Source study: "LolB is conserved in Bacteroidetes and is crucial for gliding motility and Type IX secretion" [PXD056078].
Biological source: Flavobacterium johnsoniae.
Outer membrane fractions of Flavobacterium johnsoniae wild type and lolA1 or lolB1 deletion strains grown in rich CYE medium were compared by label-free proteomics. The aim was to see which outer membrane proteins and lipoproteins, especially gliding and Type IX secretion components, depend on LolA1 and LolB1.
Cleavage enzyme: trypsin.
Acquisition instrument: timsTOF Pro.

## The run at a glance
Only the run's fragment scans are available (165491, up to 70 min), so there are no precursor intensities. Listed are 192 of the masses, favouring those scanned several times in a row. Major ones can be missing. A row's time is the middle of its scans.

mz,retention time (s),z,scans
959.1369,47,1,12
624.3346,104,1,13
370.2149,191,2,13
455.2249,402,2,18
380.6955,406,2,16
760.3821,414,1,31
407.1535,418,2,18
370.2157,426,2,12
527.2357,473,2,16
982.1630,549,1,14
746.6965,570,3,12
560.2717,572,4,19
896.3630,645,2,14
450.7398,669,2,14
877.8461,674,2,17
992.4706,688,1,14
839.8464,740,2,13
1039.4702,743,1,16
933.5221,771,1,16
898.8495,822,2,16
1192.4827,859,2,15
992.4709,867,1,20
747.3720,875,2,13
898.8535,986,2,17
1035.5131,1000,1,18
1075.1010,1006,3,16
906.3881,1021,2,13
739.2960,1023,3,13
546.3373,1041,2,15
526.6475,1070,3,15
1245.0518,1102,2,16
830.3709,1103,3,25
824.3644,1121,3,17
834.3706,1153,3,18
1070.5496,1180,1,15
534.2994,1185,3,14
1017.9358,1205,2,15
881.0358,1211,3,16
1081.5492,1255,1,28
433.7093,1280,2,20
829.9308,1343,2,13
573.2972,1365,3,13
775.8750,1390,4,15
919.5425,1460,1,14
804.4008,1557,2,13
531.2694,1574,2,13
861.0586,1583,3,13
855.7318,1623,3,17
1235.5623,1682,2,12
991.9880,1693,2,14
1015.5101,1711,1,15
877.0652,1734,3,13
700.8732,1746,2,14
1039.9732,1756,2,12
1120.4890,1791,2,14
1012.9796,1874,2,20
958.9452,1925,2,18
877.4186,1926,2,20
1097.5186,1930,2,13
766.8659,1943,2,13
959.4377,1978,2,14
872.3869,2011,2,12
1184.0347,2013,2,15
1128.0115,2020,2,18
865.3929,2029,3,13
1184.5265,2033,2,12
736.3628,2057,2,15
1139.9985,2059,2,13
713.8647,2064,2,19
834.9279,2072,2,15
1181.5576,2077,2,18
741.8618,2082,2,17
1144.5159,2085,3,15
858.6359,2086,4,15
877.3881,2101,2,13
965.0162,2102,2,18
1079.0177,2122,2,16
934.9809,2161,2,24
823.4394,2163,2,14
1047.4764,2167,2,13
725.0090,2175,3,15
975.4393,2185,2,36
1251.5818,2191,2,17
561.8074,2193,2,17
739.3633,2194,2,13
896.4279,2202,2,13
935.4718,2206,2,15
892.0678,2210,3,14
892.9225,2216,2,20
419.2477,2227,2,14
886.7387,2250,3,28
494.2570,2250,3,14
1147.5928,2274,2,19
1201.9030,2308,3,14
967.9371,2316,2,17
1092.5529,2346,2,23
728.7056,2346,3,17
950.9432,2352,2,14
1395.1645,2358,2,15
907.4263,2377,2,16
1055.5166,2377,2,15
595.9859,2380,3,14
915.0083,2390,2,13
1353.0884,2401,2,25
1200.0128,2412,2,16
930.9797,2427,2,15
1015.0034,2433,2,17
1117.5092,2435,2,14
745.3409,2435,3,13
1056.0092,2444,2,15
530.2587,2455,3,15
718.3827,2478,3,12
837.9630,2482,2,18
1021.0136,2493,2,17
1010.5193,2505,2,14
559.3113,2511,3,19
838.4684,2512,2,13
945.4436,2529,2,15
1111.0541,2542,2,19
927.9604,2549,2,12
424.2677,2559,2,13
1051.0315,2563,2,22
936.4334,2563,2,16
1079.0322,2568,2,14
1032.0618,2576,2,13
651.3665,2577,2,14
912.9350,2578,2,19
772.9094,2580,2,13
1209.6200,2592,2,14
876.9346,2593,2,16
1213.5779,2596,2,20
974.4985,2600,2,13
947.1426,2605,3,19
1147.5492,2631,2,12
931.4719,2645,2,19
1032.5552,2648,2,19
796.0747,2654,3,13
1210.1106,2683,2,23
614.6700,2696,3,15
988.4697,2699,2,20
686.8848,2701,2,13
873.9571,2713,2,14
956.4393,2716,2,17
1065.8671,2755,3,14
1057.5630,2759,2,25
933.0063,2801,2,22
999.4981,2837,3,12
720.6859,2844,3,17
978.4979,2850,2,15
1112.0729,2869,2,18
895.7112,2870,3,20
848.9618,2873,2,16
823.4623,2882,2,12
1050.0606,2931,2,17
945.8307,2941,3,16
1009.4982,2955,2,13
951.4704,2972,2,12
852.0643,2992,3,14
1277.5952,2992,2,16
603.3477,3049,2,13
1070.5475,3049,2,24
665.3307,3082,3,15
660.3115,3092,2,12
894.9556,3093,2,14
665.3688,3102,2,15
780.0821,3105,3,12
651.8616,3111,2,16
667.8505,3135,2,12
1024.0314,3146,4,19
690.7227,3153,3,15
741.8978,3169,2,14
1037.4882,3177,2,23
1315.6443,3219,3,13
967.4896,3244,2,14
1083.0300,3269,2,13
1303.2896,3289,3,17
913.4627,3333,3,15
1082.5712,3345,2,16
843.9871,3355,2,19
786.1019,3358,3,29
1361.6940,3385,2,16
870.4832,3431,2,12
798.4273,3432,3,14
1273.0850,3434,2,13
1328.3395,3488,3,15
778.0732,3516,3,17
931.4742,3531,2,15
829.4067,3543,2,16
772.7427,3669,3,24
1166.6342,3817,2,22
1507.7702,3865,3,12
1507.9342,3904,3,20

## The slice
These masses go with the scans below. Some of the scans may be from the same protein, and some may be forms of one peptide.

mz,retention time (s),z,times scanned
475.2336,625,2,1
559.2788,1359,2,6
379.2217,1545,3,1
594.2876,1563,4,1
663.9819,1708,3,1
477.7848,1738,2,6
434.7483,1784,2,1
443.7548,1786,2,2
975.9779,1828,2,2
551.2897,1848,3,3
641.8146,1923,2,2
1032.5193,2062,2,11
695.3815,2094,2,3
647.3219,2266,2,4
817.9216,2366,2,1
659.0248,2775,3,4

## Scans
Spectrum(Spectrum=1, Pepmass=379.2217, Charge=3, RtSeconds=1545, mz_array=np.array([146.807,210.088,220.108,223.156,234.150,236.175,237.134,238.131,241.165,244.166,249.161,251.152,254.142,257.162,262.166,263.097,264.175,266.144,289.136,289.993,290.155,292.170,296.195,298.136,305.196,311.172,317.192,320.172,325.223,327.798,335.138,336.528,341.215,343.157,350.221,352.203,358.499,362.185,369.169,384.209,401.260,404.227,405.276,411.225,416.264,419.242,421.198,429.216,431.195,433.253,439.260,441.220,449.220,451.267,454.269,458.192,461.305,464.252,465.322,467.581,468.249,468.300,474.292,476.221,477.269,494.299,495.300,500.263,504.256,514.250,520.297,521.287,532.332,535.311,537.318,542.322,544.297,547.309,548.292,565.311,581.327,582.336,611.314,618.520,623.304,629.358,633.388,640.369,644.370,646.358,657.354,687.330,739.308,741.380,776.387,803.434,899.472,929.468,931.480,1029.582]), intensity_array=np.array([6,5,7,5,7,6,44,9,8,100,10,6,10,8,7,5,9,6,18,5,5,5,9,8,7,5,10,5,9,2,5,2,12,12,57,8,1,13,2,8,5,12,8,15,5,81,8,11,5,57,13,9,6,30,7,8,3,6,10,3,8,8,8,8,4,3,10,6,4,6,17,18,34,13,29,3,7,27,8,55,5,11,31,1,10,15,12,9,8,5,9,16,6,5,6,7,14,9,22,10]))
Likeliest peptide: VHITNIDVPK (confidence 0.95)
Labelled peaks:
244.166  y2
350.221  b3
433.253  b4-H2O
565.311  b5
237.134  b2
451.267  b4
537.318  a5
325.223  y3-H2O

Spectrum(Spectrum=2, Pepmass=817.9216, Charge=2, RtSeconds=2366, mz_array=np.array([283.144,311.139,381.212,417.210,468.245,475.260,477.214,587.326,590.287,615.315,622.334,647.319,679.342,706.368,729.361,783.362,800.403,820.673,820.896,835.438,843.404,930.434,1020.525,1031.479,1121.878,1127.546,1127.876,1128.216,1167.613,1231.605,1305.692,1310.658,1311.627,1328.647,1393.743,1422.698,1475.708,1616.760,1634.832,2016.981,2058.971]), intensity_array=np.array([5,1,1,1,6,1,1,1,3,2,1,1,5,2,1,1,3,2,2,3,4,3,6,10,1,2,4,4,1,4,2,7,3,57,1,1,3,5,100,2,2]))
Likeliest peptide: [-17.0265]-QLKDFGQGVGFGTAAR (confidence 0.90)
Labelled peaks:
1634.832  p
468.245  b4
1020.525  y11
679.342  y7
835.438  y9
800.403  b7
615.315  b5
783.362  b7-NH3
622.334  y6
475.260  y5
1167.613  y12

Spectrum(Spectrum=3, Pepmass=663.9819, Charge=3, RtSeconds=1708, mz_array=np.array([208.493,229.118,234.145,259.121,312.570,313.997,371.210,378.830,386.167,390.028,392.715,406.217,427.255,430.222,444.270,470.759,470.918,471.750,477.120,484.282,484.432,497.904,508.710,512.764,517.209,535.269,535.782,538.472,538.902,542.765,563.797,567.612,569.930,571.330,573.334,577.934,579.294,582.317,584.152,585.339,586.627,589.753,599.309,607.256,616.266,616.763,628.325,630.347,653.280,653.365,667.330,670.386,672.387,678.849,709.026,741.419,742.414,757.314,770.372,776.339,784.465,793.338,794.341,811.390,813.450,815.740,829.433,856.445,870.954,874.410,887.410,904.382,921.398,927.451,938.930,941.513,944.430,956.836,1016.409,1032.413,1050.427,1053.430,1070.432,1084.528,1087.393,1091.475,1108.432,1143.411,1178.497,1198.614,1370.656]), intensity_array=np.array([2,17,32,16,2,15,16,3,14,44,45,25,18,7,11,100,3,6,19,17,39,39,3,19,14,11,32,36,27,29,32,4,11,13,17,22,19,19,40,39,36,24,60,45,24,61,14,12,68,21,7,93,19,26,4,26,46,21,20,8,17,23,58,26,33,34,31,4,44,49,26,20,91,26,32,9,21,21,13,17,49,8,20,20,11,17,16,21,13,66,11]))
Likeliest peptide: IEKDLAAAQEQWEEDSK (confidence 0.99)
Labelled peaks:
470.759  b9++
670.386  b6
921.398  y7
616.763  y10-NH3++
599.309  b11++
874.410  y15++
1050.427  y8
607.256  y5
938.930  y16++
234.145  y2
741.419  b7
616.266  y10-H2O++
589.753  y9++
793.338  y6
582.317  b5-NH3
371.210  b7++
517.209  y8-NH3++
386.167  QEQ internal
1178.497  y9

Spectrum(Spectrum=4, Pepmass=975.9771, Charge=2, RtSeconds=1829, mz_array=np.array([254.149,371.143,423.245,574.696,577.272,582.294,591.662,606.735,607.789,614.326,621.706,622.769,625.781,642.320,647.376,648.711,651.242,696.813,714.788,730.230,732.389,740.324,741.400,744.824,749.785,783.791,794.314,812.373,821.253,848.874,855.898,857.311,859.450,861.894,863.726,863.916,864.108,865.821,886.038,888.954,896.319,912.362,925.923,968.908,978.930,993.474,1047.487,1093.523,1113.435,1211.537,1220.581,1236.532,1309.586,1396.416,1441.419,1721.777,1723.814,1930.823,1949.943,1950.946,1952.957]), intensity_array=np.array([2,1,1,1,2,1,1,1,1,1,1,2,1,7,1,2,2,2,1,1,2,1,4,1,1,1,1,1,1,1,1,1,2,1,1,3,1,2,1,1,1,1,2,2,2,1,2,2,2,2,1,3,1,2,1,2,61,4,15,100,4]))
Likeliest peptide: VGAPPGYVGYEEGGQLTEK (confidence 0.30)
Labelled peaks:
1950.946  p
1723.814  y16
642.320  b7
741.400  b8
732.389  y7
577.272  y10++
614.326  a7

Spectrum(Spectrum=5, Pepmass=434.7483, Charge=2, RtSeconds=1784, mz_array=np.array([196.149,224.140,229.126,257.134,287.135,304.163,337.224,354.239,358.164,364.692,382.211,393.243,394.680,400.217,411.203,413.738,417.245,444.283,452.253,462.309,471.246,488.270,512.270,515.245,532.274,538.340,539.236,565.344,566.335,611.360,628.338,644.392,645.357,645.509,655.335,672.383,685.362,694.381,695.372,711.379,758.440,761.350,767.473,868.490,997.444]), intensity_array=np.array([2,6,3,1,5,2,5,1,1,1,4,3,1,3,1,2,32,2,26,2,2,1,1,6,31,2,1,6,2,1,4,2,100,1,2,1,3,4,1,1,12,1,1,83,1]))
Likeliest peptide: unknown

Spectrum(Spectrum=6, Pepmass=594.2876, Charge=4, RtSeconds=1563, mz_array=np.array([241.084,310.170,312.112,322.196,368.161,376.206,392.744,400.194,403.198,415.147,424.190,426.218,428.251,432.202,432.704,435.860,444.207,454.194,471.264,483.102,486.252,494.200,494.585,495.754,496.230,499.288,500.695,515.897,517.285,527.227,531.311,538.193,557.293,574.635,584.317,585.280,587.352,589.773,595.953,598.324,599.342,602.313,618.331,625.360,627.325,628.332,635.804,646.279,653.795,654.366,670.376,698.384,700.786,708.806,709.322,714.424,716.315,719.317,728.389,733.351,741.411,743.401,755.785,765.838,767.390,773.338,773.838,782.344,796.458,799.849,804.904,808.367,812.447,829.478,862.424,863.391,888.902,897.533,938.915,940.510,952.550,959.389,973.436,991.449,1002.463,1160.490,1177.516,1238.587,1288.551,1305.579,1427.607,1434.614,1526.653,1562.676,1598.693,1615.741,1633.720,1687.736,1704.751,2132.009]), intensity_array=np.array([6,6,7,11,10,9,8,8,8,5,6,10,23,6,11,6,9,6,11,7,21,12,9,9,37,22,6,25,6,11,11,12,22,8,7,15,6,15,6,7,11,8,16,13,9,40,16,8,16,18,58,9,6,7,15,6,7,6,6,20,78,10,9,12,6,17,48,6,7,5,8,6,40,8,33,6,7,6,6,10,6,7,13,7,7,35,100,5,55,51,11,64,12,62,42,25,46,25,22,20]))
Compared with scan 3, this peptide measures about 384.20 Da heavier. Recurring here: scan 3's b6 and b7. Moved by the same mass: scan 3's y2 to 618.331 (y5 here), y5 to 991.449 (y8 here), y6 to 1177.516 (y9 here), y7 to 1305.579 (y10 here), y8 to 1434.614 (y11 here).
Likeliest peptide: IEKDLAAAQEQWEEDSKNNR (confidence 0.99)
Labelled peaks:
1177.516  y9
741.411  b7
1434.614  y11
1562.676  y12
670.376  b6
1288.551  y10-NH3
1305.579  y10
1633.720  y13
812.447  b8
496.230  y8++
1160.490  y9-NH3
1615.741  y13-H2O
1687.736  y14-NH3
428.251  KDLA internal
1704.751  y14
486.252  b4
2132.009  y18
733.351  y6
773.338  y12-NH3++
618.331  y5
589.773  p-H2O++++
973.436  y8-H2O
599.342  b5
940.510  b9
403.198  y3
991.449  y8
1002.463  y17++
708.806  y11-H2O++
435.860  y10+++
808.367  y13-H2O++

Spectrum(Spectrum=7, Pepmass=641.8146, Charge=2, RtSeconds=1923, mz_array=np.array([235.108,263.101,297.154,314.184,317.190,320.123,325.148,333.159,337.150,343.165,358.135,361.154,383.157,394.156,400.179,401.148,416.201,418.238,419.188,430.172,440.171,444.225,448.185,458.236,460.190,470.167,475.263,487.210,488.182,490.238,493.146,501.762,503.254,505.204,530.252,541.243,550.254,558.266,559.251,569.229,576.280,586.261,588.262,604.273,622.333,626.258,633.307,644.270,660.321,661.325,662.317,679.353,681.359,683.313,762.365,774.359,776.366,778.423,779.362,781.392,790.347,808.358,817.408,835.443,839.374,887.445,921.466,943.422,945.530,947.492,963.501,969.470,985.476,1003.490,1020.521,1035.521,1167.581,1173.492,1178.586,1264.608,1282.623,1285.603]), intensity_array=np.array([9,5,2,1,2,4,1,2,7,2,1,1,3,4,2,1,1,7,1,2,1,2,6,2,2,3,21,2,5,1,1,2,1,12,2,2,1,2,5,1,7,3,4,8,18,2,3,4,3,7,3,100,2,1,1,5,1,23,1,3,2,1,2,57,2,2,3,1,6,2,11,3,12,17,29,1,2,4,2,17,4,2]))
Compared with scan 2, the neutral mass is about 352.21 Da lighter. Recurring here: that scan's y5, y6, y7, y9 and y11. Shifted by that mass: that scan's b5 to 263.101 (b2 here), b7 to 448.185 (b4 here).
Likeliest peptide: DFGQGVGFGTAAR (confidence 0.99)
Labelled peaks:
679.353  y7
835.443  y9
1020.521  y11
778.423  y8
475.263  y5
622.333  y6
1003.490  y11-NH3
505.204  b5
963.501  y10
235.108  a2
604.273  b6
576.280  a6
418.238  y4
448.185  b4
488.182  b5-NH3
263.101  b2
1282.623  p
320.123  b3
644.270  b7-NH3
586.261  b6-H2O
633.307  p-NH3++
662.317  y7-NH3
430.172  b4-H2O
317.190  y3
458.236  y5-NH3
790.347  b8-H2O
501.762  y11-H2O++
1167.581  y12
808.358  b8

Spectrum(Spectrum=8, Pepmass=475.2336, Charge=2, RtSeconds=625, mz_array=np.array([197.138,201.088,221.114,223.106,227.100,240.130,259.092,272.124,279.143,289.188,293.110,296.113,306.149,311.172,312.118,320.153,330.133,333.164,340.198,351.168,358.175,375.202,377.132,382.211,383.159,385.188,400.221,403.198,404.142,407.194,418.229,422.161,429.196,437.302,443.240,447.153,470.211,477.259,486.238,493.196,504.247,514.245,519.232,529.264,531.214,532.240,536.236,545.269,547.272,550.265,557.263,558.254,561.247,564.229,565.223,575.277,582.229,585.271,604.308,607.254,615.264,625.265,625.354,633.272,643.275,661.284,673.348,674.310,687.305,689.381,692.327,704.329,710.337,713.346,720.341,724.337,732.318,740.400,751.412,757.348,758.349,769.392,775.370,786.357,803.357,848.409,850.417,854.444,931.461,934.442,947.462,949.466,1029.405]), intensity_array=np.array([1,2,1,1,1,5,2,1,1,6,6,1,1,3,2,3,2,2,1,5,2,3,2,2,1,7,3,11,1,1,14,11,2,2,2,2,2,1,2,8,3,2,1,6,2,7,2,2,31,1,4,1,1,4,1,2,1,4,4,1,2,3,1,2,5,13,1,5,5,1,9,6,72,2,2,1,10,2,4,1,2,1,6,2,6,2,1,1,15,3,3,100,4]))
Likeliest peptide: [-17.0265]-QKYEEAAK (confidence 0.99)
Labelled peaks:
949.466  p
710.337  y6
547.272  y5
418.229  y4
661.284  b5
403.198  b3
732.318  b6
692.327  y6-H2O
493.196  YEEA internal
385.188  b3-H2O
532.240  b4
803.357  b7
529.264  y5-H2O
704.329  a6
289.188  y3
643.275  b5-H2O
504.247  a4
400.221  y4-H2O
375.202  a3
259.092  EE internal
201.088  EA internal
272.124  EAA internal
223.106  b2-NH3

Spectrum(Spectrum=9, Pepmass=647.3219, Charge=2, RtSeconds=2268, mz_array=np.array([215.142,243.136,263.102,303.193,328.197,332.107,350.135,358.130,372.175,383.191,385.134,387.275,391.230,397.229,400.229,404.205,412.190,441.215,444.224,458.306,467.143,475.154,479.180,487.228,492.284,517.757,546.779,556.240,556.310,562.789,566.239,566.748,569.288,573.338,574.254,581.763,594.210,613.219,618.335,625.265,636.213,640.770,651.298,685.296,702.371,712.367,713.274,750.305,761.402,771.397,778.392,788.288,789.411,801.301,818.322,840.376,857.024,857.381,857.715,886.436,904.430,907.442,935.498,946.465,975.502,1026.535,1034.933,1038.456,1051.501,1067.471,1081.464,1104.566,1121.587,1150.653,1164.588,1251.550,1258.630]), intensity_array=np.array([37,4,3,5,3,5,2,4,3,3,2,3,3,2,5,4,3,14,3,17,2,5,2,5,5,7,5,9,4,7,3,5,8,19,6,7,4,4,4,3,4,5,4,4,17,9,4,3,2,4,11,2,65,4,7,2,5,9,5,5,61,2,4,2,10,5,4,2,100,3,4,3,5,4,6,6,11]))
Likeliest peptide: ELFDSEDALVR (confidence 0.99)
Labelled peaks:
1051.501  y9
789.411  y7
904.430  y8
215.142  a2
573.338  y5
458.306  y4
702.371  y6
818.322  b7-H2O
574.254  b5-H2O
1164.588  y10
886.436  y8-H2O
487.228  b4-H2O
332.107  DSE internal
771.397  y7-H2O
243.136  b2
556.310  y5-NH3
387.275  y3
263.102  FD internal
479.180  FDSE internal
350.135  FDS internal

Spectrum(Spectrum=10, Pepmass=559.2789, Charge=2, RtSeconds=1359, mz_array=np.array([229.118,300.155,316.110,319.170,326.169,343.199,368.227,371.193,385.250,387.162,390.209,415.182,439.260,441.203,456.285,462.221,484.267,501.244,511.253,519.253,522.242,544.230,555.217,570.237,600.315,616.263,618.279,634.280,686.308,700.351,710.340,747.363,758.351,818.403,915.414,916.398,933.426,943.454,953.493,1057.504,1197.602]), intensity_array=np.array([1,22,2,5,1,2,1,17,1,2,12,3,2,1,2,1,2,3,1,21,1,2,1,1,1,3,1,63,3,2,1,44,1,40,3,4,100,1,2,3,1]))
Likeliest peptide: AIDALDEAGSR (confidence 0.99)
Labelled peaks:
933.426  y9
634.280  y6
747.363  y7
818.403  y8
300.155  b3
519.253  y5
371.193  b4
390.209  y4
319.170  y3
916.398  y9-NH3
616.263  y6-H2O
501.244  y5-H2O
415.182  DALD internal
915.414  y9-H2O
343.199  a4
710.340  b7-H2O
229.118  ID internal

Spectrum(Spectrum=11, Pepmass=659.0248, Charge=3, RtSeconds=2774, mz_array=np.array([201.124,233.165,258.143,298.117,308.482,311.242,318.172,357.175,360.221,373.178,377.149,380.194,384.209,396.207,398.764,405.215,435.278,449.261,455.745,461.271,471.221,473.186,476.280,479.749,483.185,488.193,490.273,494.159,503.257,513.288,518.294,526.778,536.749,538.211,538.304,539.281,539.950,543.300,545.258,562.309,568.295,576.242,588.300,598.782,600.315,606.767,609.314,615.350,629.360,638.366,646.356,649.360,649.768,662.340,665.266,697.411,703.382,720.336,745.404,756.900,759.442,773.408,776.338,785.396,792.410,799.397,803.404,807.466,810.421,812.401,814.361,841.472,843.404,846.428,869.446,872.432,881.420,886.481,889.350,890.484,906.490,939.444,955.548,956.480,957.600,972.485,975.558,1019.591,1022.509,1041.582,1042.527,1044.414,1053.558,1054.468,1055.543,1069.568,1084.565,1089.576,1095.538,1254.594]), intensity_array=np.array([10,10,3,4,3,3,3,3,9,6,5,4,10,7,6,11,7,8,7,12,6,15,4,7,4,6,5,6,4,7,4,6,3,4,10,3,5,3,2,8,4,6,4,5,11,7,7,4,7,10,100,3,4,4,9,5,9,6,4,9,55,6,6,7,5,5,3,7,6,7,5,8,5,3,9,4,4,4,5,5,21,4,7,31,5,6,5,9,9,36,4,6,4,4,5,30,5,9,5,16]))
Likeliest peptide: DPNKPIGSFIFLGQTGVGK (confidence 0.90)
Labelled peaks:
646.356  y7
759.442  y8
956.480  b9
1069.568  b10
906.490  y9
461.271  y5
405.215  b8++
600.315  b11-NH3++
1019.591  y10
360.221  y4
703.382  y14-H2O++
396.207  b8-H2O++
526.778  b10-NH3++
886.481  b17++
939.444  b9-NH3
615.350  PIGSFI internal
258.143  IGS internal

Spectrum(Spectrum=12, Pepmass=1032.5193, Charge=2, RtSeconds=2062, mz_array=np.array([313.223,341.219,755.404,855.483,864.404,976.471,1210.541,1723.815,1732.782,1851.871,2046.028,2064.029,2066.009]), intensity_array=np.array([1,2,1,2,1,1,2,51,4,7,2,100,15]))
Likeliest peptide: LVGAPPGYVGYEEGGQLTEK (confidence 0.60)
Labelled peaks:
2064.029  p
1723.815  y16
1851.871  y18
341.219  b4
1210.541  y11
755.404  b8
313.223  a4

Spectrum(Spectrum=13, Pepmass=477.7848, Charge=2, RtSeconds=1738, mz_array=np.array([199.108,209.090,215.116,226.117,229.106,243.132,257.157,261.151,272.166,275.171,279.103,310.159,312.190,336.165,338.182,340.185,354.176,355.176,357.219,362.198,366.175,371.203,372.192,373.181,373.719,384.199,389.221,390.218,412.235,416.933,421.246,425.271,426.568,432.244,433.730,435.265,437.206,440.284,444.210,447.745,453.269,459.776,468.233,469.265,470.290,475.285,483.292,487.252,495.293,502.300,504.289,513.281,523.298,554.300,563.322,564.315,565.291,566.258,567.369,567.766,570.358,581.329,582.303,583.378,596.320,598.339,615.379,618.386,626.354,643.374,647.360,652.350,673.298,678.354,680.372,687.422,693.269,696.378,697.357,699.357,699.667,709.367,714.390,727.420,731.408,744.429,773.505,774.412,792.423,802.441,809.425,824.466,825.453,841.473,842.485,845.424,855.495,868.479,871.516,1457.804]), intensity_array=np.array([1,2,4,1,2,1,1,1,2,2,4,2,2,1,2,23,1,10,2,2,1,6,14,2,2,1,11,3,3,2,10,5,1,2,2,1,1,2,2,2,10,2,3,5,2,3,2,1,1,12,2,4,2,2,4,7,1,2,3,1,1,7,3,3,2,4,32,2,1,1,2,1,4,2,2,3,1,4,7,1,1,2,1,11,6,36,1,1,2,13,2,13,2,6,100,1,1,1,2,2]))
Likeliest peptide: LPELIQNK (confidence 0.99)
Labelled peaks:
744.429  y6
615.379  y5
340.185  b3
372.192  y3-NH3
824.466  y7-NH3
502.300  y4
389.221  y3
453.269  b4
421.246  y7++
581.329  PELIQ internal
841.473  y7
371.203  y3-H2O
469.265  p-NH3++
425.271  a4
412.235  y7-H2O++
312.190  a3
435.265  b4-H2O
261.151  y2

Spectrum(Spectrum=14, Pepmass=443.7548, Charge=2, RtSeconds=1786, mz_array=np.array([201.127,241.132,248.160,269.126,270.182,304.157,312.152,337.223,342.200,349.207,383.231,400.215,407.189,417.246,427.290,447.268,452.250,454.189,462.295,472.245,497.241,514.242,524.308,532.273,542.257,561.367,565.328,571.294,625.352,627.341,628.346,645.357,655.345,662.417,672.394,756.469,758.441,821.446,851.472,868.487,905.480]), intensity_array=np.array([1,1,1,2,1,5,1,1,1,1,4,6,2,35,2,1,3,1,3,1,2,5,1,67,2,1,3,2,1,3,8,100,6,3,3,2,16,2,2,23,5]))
Likeliest peptide: QILDLER (confidence 0.99)
Labelled peaks:
645.357  y5
532.273  y4
417.246  y3
758.441  y6
400.215  y3-NH3
627.341  y5-H2O
452.250  b4-H2O
342.200  ILD internal
337.223  b3-H2O

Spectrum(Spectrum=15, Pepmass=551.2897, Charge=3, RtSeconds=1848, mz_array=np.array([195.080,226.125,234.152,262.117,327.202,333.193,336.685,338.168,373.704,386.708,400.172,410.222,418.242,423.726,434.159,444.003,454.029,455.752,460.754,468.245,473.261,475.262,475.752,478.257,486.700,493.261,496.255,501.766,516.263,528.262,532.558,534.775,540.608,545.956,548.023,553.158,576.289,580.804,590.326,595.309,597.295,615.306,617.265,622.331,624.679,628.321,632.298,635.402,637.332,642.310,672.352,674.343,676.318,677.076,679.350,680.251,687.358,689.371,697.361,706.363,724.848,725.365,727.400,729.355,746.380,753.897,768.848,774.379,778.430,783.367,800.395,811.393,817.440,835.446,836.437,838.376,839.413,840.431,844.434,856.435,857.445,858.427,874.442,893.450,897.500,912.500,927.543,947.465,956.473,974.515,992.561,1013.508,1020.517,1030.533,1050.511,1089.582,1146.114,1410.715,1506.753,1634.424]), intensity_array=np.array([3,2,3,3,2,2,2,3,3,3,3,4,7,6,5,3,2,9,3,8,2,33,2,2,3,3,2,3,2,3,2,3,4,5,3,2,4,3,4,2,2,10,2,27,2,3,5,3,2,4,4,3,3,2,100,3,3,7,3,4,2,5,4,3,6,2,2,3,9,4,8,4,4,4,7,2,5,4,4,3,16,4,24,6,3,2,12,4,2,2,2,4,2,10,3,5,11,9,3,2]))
Relative to scan 2, the neutral mass is about 17.02 Da heavier. The peaks in common include scan 2's y5, y6, y7, y9 and y11.
Likeliest peptide: QLKDFGQGVGFGTAAR (confidence 0.99)
Labelled peaks:
679.350  y7
475.262  y5
622.331  y6
874.442  b8
615.306  b5-NH3
1030.533  b10
778.430  y8
1410.715  y14
800.395  b7-NH3
468.245  b4-NH3
689.371  b6
418.242  y4
817.440  y9-H2O
1013.508  b10-NH3
835.446  y9
262.117  GFG internal
1506.753  y15-NH3
856.435  b8-H2O
501.766  y11-H2O++
1020.517  y11
753.897  y15-NH3++
956.473  b9-NH3
478.257  b9-H2O++

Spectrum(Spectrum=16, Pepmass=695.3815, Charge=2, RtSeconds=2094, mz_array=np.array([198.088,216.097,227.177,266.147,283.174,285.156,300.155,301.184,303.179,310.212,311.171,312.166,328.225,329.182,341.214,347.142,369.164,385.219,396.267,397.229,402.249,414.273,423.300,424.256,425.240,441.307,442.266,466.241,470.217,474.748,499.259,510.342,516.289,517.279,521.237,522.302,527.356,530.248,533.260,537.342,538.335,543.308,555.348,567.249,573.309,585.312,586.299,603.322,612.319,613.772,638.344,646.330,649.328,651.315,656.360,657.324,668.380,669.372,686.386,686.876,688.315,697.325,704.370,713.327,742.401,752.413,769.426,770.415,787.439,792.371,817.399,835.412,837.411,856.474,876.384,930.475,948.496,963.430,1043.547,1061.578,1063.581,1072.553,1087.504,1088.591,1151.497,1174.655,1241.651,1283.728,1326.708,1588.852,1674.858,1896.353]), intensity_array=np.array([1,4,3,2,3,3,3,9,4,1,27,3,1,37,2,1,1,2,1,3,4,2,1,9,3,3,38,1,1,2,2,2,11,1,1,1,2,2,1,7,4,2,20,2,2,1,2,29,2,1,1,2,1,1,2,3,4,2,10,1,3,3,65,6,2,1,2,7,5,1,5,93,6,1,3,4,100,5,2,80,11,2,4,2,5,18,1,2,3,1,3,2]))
Likeliest peptide: NTIIIMTSNVGAR (confidence 0.99)
Labelled peaks:
948.496  y9
835.412  y8
1061.578  y10
704.370  y7
442.266  b4
329.182  b3
603.322  y6
311.171  b3-H2O
555.348  b5
1174.655  y11
516.289  y5
686.386  b6
301.184  a3
424.256  b4-H2O
770.415  b7-NH3
537.342  b5-H2O
817.399  y8-H2O
787.439  b7
668.380  b6-H2O
930.475  y9-H2O
303.179  y3
216.097  b2
402.249  y4
227.177  II internal
425.240  b4-NH3
441.307  TIII internal
527.356  a5
586.299  y6-NH3
474.748  y9++
499.259  y5-NH3
414.273  a4
385.219  y4-NH3
769.426  b7-H2O
669.372  b6-NH3
585.312  y6-H2O
466.241  y9-NH3++
198.088  b2-H2O
686.876  p-NH3++
328.225  TII internal
310.212  TII-H2O internal
856.474  b8-H2O

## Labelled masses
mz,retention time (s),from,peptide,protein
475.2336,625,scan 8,[-17.0265]-QKYEEAAK,ATPase AAA-2 domain protein (A5FGR7)
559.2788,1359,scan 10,AIDALDEAGSR,ATPase AAA-2 domain protein (A5FGR7)
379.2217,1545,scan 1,VHITNIDVPK,ATPase AAA-2 domain protein (A5FGR7)
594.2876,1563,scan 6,IEKDLAAAQEQWEEDSKNNR,ATPase AAA-2 domain protein (A5FGR7)
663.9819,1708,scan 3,IEKDLAAAQEQWEEDSK,ATPase AAA-2 domain protein (A5FGR7)
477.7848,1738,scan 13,LPELIQNK,ATPase AAA-2 domain protein (A5FGR7)
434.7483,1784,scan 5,unknown,-
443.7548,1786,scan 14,QILDLER,ATPase AAA-2 domain protein (A5FGR7)
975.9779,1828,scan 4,VGAPPGYVGYEEGGQLTEK (only a guess),"ATPase AAA-2 domain protein (A5FGR7), if the peptide is right"
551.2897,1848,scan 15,QLKDFGQGVGFGTAAR,ATPase AAA-2 domain protein (A5FGR7)
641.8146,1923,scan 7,DFGQGVGFGTAAR,ATPase AAA-2 domain protein (A5FGR7)
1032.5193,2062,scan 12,LVGAPPGYVGYEEGGQLTEK (uncertain),"ATPase AAA-2 domain protein (A5FGR7), if the peptide is right"
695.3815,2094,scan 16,NTIIIMTSNVGAR,ATPase AAA-2 domain protein (A5FGR7)
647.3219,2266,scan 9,ELFDSEDALVR,ATPase AAA-2 domain protein (A5FGR7)
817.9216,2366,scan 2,[-17.0265]-QLKDFGQGVGFGTAAR,ATPase AAA-2 domain protein (A5FGR7)
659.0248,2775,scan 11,DPNKPIGSFIFLGQTGVGK,ATPase AAA-2 domain protein (A5FGR7)

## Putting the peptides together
- Scans 1, 2, 3, 6, 7, 8, 9, 10, 11, 13, 14, 15 and 16: 12 peptides of ATPase AAA-2 domain protein (Fjoh_2583, A5FGR7). These scans cover residues 421-448, 464-471, 479-498, 532-539, 563-581, 591-601 and 681-709 of its 848 residues. Scans 4 and 12 may belong here too.